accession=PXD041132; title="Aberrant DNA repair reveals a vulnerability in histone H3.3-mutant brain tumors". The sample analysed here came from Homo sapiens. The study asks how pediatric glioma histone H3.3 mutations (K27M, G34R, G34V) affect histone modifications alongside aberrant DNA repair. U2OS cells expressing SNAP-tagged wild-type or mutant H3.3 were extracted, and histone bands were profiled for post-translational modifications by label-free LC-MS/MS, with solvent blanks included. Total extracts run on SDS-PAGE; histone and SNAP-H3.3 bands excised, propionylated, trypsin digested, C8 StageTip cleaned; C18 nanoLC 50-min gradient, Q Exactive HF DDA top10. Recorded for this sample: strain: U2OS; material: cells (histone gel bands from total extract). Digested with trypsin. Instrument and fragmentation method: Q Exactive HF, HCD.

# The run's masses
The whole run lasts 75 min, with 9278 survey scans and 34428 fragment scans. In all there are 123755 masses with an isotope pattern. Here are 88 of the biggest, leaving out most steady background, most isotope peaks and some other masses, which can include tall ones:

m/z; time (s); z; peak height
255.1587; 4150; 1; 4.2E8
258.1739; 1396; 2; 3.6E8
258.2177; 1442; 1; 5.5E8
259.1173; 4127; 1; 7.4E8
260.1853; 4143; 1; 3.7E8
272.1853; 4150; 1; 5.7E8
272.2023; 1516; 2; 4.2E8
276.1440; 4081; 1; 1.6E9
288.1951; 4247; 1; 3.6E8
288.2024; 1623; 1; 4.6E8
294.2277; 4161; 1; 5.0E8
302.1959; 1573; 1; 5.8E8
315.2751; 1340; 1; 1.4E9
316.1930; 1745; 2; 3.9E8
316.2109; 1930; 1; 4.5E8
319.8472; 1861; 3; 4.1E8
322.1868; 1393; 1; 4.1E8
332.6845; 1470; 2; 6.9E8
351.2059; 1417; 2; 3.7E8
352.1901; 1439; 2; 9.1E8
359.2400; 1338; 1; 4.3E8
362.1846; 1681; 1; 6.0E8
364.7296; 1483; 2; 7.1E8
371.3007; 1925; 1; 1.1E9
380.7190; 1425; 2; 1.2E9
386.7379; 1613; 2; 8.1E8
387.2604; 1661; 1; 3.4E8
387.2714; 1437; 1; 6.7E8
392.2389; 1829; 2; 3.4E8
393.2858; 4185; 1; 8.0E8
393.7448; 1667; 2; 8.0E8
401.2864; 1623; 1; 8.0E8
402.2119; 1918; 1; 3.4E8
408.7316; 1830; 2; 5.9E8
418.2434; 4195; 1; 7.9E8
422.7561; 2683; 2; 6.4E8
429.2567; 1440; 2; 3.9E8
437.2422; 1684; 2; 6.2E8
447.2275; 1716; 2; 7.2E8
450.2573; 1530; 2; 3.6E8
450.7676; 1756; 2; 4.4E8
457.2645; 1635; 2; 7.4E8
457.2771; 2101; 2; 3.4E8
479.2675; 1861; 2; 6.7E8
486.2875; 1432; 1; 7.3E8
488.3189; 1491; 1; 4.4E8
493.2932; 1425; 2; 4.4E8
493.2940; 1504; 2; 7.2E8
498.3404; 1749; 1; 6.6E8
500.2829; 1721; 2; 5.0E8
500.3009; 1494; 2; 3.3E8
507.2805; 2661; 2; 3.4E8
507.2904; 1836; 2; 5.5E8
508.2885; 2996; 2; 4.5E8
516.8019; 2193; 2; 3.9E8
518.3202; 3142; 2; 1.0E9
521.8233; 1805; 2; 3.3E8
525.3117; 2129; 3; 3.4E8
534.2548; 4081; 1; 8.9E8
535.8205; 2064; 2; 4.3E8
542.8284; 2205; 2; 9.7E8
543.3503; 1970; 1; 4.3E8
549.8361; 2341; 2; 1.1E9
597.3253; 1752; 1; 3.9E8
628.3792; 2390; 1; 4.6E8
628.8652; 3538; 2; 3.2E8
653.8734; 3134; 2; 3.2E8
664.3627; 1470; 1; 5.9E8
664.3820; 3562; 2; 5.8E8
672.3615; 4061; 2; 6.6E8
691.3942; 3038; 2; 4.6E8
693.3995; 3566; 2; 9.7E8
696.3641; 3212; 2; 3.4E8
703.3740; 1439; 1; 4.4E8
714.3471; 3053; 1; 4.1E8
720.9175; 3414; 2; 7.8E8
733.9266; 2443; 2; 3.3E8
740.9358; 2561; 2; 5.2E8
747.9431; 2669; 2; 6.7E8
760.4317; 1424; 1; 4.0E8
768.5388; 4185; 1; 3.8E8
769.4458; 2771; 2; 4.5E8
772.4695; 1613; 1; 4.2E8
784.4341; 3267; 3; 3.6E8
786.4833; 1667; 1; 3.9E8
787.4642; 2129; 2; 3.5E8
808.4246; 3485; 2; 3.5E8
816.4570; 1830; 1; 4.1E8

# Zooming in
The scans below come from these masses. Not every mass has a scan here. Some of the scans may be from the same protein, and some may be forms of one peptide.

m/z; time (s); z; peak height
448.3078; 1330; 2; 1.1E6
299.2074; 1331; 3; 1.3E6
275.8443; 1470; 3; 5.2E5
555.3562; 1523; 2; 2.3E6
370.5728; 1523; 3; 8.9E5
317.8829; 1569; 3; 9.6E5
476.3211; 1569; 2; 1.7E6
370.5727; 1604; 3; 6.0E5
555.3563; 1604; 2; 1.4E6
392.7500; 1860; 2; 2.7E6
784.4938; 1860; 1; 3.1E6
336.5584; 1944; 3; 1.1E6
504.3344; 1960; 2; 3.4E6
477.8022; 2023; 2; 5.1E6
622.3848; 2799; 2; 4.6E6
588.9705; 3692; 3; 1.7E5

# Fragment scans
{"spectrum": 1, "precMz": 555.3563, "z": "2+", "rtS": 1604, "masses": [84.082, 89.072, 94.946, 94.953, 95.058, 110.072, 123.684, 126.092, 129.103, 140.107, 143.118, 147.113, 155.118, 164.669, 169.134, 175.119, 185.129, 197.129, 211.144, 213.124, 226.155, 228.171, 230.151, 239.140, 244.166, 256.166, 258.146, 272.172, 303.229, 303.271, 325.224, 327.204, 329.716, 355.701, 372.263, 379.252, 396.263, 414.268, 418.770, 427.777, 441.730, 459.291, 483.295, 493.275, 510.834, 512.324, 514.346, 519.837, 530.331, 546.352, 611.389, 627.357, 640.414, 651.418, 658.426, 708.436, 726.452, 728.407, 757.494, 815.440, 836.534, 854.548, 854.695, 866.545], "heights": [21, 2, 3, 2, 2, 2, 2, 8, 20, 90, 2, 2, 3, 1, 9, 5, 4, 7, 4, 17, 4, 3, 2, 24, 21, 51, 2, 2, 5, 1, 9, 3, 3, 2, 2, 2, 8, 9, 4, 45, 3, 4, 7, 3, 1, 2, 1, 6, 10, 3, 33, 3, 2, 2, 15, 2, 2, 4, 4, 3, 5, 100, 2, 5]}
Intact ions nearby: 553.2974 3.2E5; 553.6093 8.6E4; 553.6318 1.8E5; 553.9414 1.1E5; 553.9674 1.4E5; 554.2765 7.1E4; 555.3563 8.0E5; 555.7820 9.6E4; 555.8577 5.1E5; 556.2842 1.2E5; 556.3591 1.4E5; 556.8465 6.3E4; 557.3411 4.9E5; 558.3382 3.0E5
Candidates: {"AK[Propionyl]PVKASKPK": 0.90}
Protein: Histone H1.0 (H1-0, P07305)
Fragment matches:
mz,ion
84.082,immonium K-NH3
129.103,y1-H2O+
147.113,y1+
169.134,PV-CO internal
197.129,PV internal
226.155,y2-H2O+
228.171,a2+
239.140,b2-NH3+
244.166,y2+
256.166,b2+
325.224,a3+
329.716,y6++
372.263,y3+
379.252,y7++
396.263,PVKA internal
418.770,y8-H2O++
427.777,y8++
459.291,y4+
483.295,PVKAS internal
510.834,y9-H2O++
512.324,y5-H2O+
519.837,y9++
530.331,y5+
546.352,precursor-H2O++
611.389,PVKASK internal
640.414,y6-H2O+
651.418,b6+
658.426,y6+
757.494,y7+
836.534,y8-H2O+
854.548,y8+
866.545,b8+

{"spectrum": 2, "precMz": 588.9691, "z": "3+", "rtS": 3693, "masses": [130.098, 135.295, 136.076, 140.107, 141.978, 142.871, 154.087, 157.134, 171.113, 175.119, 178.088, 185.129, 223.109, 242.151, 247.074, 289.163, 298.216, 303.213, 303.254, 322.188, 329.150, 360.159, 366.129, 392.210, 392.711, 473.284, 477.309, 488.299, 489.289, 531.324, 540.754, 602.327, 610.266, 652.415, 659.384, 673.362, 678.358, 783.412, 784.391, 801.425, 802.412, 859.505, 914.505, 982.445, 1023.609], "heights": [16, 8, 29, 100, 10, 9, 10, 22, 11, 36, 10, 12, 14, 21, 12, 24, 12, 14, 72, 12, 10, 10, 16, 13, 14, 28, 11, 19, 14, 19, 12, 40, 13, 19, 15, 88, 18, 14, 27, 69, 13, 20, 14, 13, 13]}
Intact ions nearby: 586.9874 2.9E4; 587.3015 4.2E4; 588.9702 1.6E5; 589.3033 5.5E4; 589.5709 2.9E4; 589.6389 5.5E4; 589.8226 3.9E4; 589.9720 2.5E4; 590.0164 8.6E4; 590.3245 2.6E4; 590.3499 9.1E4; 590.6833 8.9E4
Candidates: {"YSDMIVAAIQAEK[Propionyl]NR": 0.90}
Protein: Histone H1.0 (H1-0, P07305)
Fragment matches:
mz,ion
136.076,immonium Y
157.134,AI-CO internal
171.113,VA internal
175.119,y1+
185.129,AI internal
223.109,a2+
242.151,IQ internal
247.074,DM internal
289.163,y2+
360.159,DMI internal
366.129,b3+
392.210,y6-H2O++
473.284,y3+
602.327,y4+
673.362,y5+
783.412,y6-H2O+
784.391,y6-NH3+
801.425,y6+
914.505,y7+

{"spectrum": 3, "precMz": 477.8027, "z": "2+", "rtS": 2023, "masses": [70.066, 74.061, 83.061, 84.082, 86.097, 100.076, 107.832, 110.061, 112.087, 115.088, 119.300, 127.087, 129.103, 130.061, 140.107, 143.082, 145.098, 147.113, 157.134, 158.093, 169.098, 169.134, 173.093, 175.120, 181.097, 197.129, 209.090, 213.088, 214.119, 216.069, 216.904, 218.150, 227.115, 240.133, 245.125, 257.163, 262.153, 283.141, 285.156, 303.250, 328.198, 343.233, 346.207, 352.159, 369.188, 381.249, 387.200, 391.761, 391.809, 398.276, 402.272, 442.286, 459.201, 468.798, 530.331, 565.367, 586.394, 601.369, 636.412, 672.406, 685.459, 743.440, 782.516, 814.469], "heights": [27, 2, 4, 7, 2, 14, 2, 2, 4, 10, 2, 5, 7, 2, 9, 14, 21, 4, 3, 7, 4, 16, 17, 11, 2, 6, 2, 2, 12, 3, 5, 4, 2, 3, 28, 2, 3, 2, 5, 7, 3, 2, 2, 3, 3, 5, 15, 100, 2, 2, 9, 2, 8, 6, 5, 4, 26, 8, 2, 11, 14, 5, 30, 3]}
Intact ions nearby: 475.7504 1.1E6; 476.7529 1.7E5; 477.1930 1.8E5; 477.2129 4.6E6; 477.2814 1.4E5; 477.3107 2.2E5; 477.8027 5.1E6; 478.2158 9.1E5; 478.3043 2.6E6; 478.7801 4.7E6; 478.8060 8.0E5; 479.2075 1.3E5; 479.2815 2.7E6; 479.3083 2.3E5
Candidates: {"ATPVK[Propionyl]K[Propionyl]AK": 0.90}
Protein: Histone H1.0 (H1-0, P07305)
Fragment matches:
mz,ion
70.066,immonium P
74.061,immonium T
84.082,immonium K-NH3
129.103,y1-H2O+
145.098,a2+
147.113,y1+
169.134,PV-CO internal
173.093,b2+
197.129,PV internal
218.150,y2+
343.233,y5++
381.249,PVK[Propionyl] internal
391.761,y6++
402.272,y3+
442.286,y7++
468.798,precursor-H2O++
586.394,y4+
636.412,PVK[Propionyl]K[Propionyl]A internal
685.459,y5+
782.516,y6+

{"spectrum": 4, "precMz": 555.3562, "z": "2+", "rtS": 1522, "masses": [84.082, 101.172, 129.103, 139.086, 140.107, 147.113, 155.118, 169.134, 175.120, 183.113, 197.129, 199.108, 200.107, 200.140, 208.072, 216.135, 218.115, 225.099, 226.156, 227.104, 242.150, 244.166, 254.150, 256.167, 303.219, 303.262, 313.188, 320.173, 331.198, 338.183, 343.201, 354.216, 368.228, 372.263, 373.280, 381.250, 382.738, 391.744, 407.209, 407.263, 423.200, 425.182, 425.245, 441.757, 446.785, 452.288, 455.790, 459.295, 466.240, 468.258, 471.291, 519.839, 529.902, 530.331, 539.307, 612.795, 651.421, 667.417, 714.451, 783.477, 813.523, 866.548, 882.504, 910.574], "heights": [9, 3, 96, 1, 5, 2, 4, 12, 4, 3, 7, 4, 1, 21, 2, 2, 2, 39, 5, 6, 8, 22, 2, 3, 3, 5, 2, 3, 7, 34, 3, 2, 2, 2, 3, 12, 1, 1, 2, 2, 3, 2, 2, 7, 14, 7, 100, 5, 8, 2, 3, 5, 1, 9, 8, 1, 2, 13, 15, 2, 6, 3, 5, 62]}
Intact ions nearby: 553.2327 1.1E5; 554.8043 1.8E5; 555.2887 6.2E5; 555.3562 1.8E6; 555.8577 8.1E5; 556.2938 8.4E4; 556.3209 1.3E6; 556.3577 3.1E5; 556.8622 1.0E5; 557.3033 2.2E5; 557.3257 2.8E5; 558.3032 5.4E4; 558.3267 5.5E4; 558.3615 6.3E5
The same precursor as scan 1. A modification may sit on another residue here, which would move the fragments between the two sites. Recurring here: scan 1's b6+, b8+, y1+, y2+, y3+, y4+, y5+ and y9++.
Candidates: {"AKPVK[Propionyl]ASKPK": 0.90}
Protein: Histone H1.0 (H1-0, P07305)
Fragment matches:
mz,ion
84.082,immonium K-NH3
129.103,y1-H2O+
147.113,y1+
169.134,PV-CO internal
183.113,b2-NH3+
197.129,PV internal
200.140,b2+
216.135,SK internal
226.156,y2-H2O+
244.166,y2+
256.167,K[Propionyl]A internal
313.188,SKP internal
343.201,K[Propionyl]AS internal
372.263,y3+
381.250,PVK[Propionyl] internal
407.263,y7++
446.785,y8-H2O++
452.288,PVK[Propionyl]A internal
455.790,y8++
459.295,y4+
471.291,K[Propionyl]ASK internal
519.839,y9++
530.331,y5+
651.421,b6+
667.417,PVK[Propionyl]ASK internal
714.451,y6+
813.523,y7+
866.548,b8+
910.574,y8+

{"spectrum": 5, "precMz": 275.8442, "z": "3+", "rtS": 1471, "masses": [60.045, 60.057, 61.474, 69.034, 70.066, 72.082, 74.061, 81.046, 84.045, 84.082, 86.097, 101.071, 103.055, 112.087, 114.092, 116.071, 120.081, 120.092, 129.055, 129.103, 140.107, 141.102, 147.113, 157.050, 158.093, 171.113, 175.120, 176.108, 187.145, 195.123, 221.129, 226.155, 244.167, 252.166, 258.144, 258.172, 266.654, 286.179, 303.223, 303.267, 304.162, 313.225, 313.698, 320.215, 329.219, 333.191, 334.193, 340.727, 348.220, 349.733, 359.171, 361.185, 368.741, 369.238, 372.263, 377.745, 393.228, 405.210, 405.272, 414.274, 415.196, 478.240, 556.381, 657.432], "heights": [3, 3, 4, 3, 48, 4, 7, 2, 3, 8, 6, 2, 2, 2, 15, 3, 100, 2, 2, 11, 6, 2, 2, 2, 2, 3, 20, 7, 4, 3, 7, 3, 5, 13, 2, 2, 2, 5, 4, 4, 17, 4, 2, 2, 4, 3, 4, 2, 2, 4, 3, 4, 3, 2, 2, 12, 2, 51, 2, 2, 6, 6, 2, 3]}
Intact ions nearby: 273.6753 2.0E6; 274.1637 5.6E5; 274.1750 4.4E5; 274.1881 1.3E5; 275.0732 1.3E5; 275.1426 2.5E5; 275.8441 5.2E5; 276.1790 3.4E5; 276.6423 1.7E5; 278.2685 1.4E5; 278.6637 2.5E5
Candidates: {"APTK[Propionyl]KPK": 0.70, "APTKK[Propionyl]PK": 0.05, "something else": 0.25}
Protein: Histone H1.0 (H1-0, P07305), if the peptide is right
Fragment matches, taking the likeliest candidate:
mz,ion
70.066,immonium P
74.061,y1++
84.082,immonium K-NH3
129.103,y1-H2O+
141.102,a2+
147.113,y1+
226.155,y2-H2O+
244.167,y2+
252.166,y6+++
320.215,y5-H2O++
329.219,y5++
368.741,y6-H2O++
369.238,y6-NH3++
372.263,y3+
377.745,y6++
414.274,TK[Propionyl]K internal
556.381,y4+
657.432,y5+

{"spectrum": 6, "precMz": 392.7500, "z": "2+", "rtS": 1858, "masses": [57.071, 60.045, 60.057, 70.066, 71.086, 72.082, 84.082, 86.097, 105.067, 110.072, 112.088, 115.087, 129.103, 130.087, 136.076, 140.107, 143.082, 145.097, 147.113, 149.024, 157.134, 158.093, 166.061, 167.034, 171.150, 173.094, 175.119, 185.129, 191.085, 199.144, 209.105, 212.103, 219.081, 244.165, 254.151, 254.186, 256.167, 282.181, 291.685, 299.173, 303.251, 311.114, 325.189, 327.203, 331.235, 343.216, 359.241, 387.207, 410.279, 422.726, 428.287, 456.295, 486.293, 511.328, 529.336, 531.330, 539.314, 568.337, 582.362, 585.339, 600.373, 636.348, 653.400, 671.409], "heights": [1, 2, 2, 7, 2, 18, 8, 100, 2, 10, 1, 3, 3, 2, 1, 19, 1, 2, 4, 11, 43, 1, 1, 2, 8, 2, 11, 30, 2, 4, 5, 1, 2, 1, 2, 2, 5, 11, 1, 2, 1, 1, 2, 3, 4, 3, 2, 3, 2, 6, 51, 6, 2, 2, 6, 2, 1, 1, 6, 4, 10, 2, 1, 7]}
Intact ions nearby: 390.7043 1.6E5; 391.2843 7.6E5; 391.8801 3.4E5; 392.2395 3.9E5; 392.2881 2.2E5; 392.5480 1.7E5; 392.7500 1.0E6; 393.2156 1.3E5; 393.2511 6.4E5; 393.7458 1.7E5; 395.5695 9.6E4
Candidates: {"LAATPK[Propionyl]K": 0.90}
Protein: Histone H1.0 (H1-0, P07305)
Fragment matches:
mz,ion
70.066,immonium P
84.082,immonium K-NH3
86.097,immonium L/I
115.087,AA-CO internal
129.103,y1-H2O+
130.087,y1-NH3+
143.082,AA internal
145.097,AT-CO internal
147.113,y1+
157.134,a2+
173.094,AT internal
185.129,b2+
254.186,PK[Propionyl]-CO internal
256.167,b3+
282.181,PK[Propionyl] internal
291.685,y5-H2O++
327.203,y6-H2O++
331.235,y2+
410.279,y3-H2O+
428.287,y3+
511.328,y4-H2O+
529.336,y4+
582.362,y5-H2O+
600.373,y5+
653.400,y6-H2O+
671.409,y6+

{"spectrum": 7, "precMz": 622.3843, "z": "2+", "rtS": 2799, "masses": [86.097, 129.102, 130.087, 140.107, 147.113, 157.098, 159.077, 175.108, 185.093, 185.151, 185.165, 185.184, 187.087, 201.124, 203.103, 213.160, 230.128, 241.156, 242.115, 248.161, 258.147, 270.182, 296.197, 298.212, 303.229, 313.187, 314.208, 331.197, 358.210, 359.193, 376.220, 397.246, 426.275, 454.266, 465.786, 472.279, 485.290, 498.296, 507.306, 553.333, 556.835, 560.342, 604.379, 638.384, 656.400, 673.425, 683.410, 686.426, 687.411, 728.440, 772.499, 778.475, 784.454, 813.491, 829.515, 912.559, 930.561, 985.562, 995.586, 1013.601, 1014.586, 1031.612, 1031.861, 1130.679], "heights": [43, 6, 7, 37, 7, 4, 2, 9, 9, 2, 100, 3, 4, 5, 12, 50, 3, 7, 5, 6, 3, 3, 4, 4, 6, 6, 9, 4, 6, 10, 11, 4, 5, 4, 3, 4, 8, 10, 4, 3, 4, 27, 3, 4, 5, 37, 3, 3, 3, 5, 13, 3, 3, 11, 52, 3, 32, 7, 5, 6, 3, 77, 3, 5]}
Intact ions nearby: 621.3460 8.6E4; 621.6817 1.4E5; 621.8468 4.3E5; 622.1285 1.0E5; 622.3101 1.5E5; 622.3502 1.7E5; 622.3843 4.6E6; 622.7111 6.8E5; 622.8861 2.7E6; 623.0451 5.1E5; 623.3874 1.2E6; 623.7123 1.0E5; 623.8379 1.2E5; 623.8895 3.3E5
Candidates: {"LVTTGVLK[Propionyl]QTK": 0.90}
Protein: Histone H1.0 (H1-0, P07305)
Fragment matches:
mz,ion
86.097,immonium L/I
129.102,y1-H2O+
130.087,y1-NH3+
147.113,y1+
157.098,GV internal
159.077,TG internal
175.108,TT-CO internal
185.093,TT-H2O internal
185.165,a2+
201.124,VT internal
203.103,TT internal
213.160,b2+
248.161,y2+
258.147,TGV internal
270.182,GVL internal
296.197,b3-H2O+
298.212,LK[Propionyl] internal
313.187,K[Propionyl]Q internal
314.208,b3+
358.210,y3-H2O+
359.193,y3-NH3+
376.220,y3+
397.246,b4-H2O+
454.266,b5-H2O+
465.786,y8++
472.279,b5+
507.306,y9-H2O++
553.333,b6-H2O+
556.835,y10-H2O++
560.342,y4+
656.400,y5-NH3+
673.425,y5+
772.499,y6+
829.515,y7+
912.559,y8-H2O+
930.561,y8+
1013.601,y9-H2O+
1014.586,y9-NH3+
1031.612,y9+
1130.679,y10+

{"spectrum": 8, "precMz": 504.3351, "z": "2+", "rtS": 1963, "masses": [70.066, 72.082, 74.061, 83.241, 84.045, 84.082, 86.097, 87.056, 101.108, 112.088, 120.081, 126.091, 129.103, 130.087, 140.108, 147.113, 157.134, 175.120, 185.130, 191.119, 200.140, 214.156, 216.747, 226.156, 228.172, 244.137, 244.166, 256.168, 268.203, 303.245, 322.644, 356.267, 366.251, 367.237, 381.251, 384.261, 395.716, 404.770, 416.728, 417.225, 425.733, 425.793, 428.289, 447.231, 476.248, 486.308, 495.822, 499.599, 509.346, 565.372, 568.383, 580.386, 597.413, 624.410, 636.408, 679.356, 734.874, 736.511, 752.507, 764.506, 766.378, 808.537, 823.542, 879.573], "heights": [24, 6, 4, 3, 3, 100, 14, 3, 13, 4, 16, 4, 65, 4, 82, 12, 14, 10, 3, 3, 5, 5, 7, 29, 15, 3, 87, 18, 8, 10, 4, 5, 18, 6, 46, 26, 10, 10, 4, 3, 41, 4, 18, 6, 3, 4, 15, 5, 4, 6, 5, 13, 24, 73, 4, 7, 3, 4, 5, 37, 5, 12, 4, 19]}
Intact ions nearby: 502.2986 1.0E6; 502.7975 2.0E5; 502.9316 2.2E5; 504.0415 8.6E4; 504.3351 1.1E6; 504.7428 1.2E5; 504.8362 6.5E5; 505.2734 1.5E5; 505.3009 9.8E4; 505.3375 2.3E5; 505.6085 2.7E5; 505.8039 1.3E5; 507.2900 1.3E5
Candidates: {"KAK[Propionyl]PVK[Propionyl]PK": 0.85, "something else": 0.15}
Protein: Histone H1.0 (H1-0, P07305)
Fragment matches:
mz,ion
70.066,immonium P
72.082,immonium V
84.082,immonium K-NH3
101.108,a1+
129.103,y1-H2O+
130.087,y1-NH3+
147.113,y1+
200.140,b2+
226.156,y2-H2O+
244.166,y2+
356.267,a3+
366.251,b3-H2O+
367.237,b3-NH3+
381.251,K[Propionyl]PV internal
384.261,b3+
404.770,y6++
428.289,y3+
495.822,precursor-NH3++
509.346,y4-H2O+
565.372,K[Propionyl]PVK[Propionyl] internal
580.386,b5+
624.410,y5+
736.511,a6+
764.506,b6+
808.537,y6+
879.573,y7+

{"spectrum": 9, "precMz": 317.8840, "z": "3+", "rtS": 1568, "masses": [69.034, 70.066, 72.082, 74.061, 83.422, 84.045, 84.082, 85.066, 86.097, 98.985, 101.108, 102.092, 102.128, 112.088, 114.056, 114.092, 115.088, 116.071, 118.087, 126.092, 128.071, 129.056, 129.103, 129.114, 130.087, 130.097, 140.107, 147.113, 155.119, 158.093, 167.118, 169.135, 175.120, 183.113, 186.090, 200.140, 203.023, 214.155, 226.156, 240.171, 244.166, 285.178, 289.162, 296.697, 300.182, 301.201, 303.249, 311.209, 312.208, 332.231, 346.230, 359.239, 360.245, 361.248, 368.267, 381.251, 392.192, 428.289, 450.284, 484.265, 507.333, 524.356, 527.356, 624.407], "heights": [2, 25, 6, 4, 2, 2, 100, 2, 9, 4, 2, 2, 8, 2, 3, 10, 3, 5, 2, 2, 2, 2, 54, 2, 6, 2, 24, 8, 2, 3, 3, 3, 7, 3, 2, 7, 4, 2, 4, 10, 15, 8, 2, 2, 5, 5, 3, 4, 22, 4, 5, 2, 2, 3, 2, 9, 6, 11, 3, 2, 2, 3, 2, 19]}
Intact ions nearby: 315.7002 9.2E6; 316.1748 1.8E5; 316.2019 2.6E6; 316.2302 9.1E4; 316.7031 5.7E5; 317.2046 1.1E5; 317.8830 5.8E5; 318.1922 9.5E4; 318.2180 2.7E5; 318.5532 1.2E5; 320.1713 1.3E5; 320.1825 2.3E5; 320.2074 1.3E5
Compared with scan 8, this peptide measures about 56.03 Da lighter. Shared peaks include that scan's b2+, y1+, y2+, y3+ and y5+. Shifted by that mass: scan 8's b5+ to 524.356.
Candidates: {"KAKPVK[Propionyl]PK": 0.90}
Protein: Histone H1.0 (H1-0, P07305)
Fragment matches:
mz,ion
70.066,immonium P
72.082,immonium V
74.061,y1++
84.082,immonium K-NH3
101.108,a1+
129.103,y1-H2O+
130.087,y1-NH3+
147.113,y1+
183.113,b2-NH3+
200.140,b2+
226.156,y2-H2O+
244.166,y2+
311.209,b3-NH3+
312.208,precursor-NH3+++
346.230,b6-NH3++
381.251,PVK[Propionyl] internal
428.289,y3+
507.333,b5-NH3+
524.356,b5+
527.356,y4+
624.407,y5+

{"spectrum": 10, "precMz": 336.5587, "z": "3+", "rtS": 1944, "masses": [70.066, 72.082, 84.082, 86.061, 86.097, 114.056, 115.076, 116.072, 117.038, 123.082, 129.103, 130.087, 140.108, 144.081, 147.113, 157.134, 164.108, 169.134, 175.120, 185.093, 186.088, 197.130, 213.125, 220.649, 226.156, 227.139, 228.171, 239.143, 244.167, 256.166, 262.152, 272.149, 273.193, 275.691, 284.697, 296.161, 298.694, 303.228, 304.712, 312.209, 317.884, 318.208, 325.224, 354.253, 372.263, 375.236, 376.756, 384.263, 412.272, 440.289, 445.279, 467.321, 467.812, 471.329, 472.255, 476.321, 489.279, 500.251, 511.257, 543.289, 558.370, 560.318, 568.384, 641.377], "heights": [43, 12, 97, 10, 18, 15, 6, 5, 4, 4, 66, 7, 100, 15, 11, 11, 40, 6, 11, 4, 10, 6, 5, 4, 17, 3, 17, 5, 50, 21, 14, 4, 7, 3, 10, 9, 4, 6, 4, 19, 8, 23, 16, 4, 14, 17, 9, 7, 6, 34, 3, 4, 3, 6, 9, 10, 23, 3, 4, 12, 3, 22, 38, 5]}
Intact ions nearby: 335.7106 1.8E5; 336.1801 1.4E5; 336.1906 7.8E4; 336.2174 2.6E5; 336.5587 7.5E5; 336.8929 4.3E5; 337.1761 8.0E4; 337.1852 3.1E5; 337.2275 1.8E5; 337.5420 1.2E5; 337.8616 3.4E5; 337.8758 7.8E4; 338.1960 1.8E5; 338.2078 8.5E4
Against scan 9, this peptide measures about 56.02 Da heavier. Shared peaks include that scan's y1+ and y2+. Moved by the same mass: scan 9's b2+ to 256.166.
Candidates: {"K[Propionyl]AK[Propionyl]PVKPK": 0.85, "something else": 0.15}
Protein: Histone H1.0 (H1-0, P07305)
Fragment matches:
mz,ion
70.066,immonium P
72.082,immonium V
84.082,immonium K-NH3
129.103,y1-H2O+
130.087,y1-NH3+
147.113,y1+
157.134,a1+
220.649,b3++
226.156,y2-H2O+
227.139,y2-NH3+
228.171,a2+
239.143,b2-NH3+
244.167,y2+
256.166,b2+
284.697,y5++
325.224,PVK internal
354.253,y3-H2O+
372.263,y3+
376.756,y6++
412.272,y7++
440.289,b3+
471.329,y4+
568.384,y5+

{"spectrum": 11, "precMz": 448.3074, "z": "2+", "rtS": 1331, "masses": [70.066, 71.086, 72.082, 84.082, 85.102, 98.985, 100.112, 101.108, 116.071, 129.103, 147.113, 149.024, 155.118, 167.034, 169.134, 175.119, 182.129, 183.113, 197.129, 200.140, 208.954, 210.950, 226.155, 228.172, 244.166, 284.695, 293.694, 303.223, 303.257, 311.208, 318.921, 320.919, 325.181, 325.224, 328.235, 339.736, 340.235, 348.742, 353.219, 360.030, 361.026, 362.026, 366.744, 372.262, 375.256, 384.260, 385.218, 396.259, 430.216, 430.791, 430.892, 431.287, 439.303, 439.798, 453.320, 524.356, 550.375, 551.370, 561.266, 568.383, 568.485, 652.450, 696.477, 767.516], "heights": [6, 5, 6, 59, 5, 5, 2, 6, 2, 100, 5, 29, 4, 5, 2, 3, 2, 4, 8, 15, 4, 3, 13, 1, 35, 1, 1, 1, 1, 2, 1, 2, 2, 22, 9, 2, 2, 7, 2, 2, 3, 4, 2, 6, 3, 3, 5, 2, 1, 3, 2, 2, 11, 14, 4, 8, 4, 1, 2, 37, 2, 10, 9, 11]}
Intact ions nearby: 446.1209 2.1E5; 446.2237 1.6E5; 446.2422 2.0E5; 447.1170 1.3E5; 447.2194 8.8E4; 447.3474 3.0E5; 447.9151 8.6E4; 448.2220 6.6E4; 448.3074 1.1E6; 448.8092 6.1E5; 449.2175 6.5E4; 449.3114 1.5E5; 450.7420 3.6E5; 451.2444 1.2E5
Compared with scan 9, this peptide measures about 56.03 Da lighter. The peaks in common include scan 9's b2+, b5+, y1+ and y2+. Moved by the same mass: that scan's y3+ to 372.262, y5+ to 568.383.
Candidates: {"KAKPVKPK": 0.99}
Protein: Histone H1.0 (H1-0, P07305)
Fragment matches:
mz,ion
70.066,immonium P
72.082,immonium V
84.082,immonium K-NH3
101.108,a1+
129.103,y1-H2O+
147.113,y1+
169.134,PV-CO internal
182.129,b2-H2O+
183.113,b2-NH3+
197.129,PV internal
200.140,b2+
226.155,y2-H2O+
228.172,VK internal
244.166,y2+
284.695,y5++
311.208,b3-NH3+
325.224,KPV internal
328.235,b3+
348.742,y6++
366.744,b7-NH3++
372.262,y3+
375.256,b7++
384.260,y7++
396.259,AKPV internal
439.303,precursor-H2O++
439.798,precursor-NH3++
453.320,y4-H2O+
524.356,b5+
568.383,y5+
652.450,b6+
696.477,y6+
767.516,y7+

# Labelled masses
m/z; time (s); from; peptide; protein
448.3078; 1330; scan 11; KAKPVKPK; H1-0
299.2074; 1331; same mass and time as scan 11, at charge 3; KAKPVKPK; H1-0
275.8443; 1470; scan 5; APTK[Propionyl]KPK (uncertain); H1-0, if the peptide is right
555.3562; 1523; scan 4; AKPVK[Propionyl]ASKPK; H1-0
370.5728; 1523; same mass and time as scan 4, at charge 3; AKPVK[Propionyl]ASKPK; H1-0
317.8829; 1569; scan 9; KAKPVK[Propionyl]PK; H1-0
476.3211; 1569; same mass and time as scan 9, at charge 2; KAKPVK[Propionyl]PK; H1-0
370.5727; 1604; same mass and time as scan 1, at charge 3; AK[Propionyl]PVKASKPK; H1-0
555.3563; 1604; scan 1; AK[Propionyl]PVKASKPK; H1-0
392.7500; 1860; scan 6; LAATPK[Propionyl]K; H1-0
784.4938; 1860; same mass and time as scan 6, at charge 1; LAATPK[Propionyl]K; H1-0
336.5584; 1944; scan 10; K[Propionyl]AK[Propionyl]PVKPK; H1-0
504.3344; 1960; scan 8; KAK[Propionyl]PVK[Propionyl]PK; H1-0
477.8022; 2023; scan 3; ATPVK[Propionyl]K[Propionyl]AK; H1-0
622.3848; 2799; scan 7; LVTTGVLK[Propionyl]QTK; H1-0
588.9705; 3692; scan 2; YSDMIVAAIQAEK[Propionyl]NR; H1-0

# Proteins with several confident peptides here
- Scans 1, 2, 3, 4, 6, 7, 8, 9, 10 and 11: 6 peptides of Histone H1.0 (H1-0, P07305). These scans cover residues 28-42, 75-85, 140-147, 150-156 and 165-182 of its 194 residues. Scan 5 may belong here too.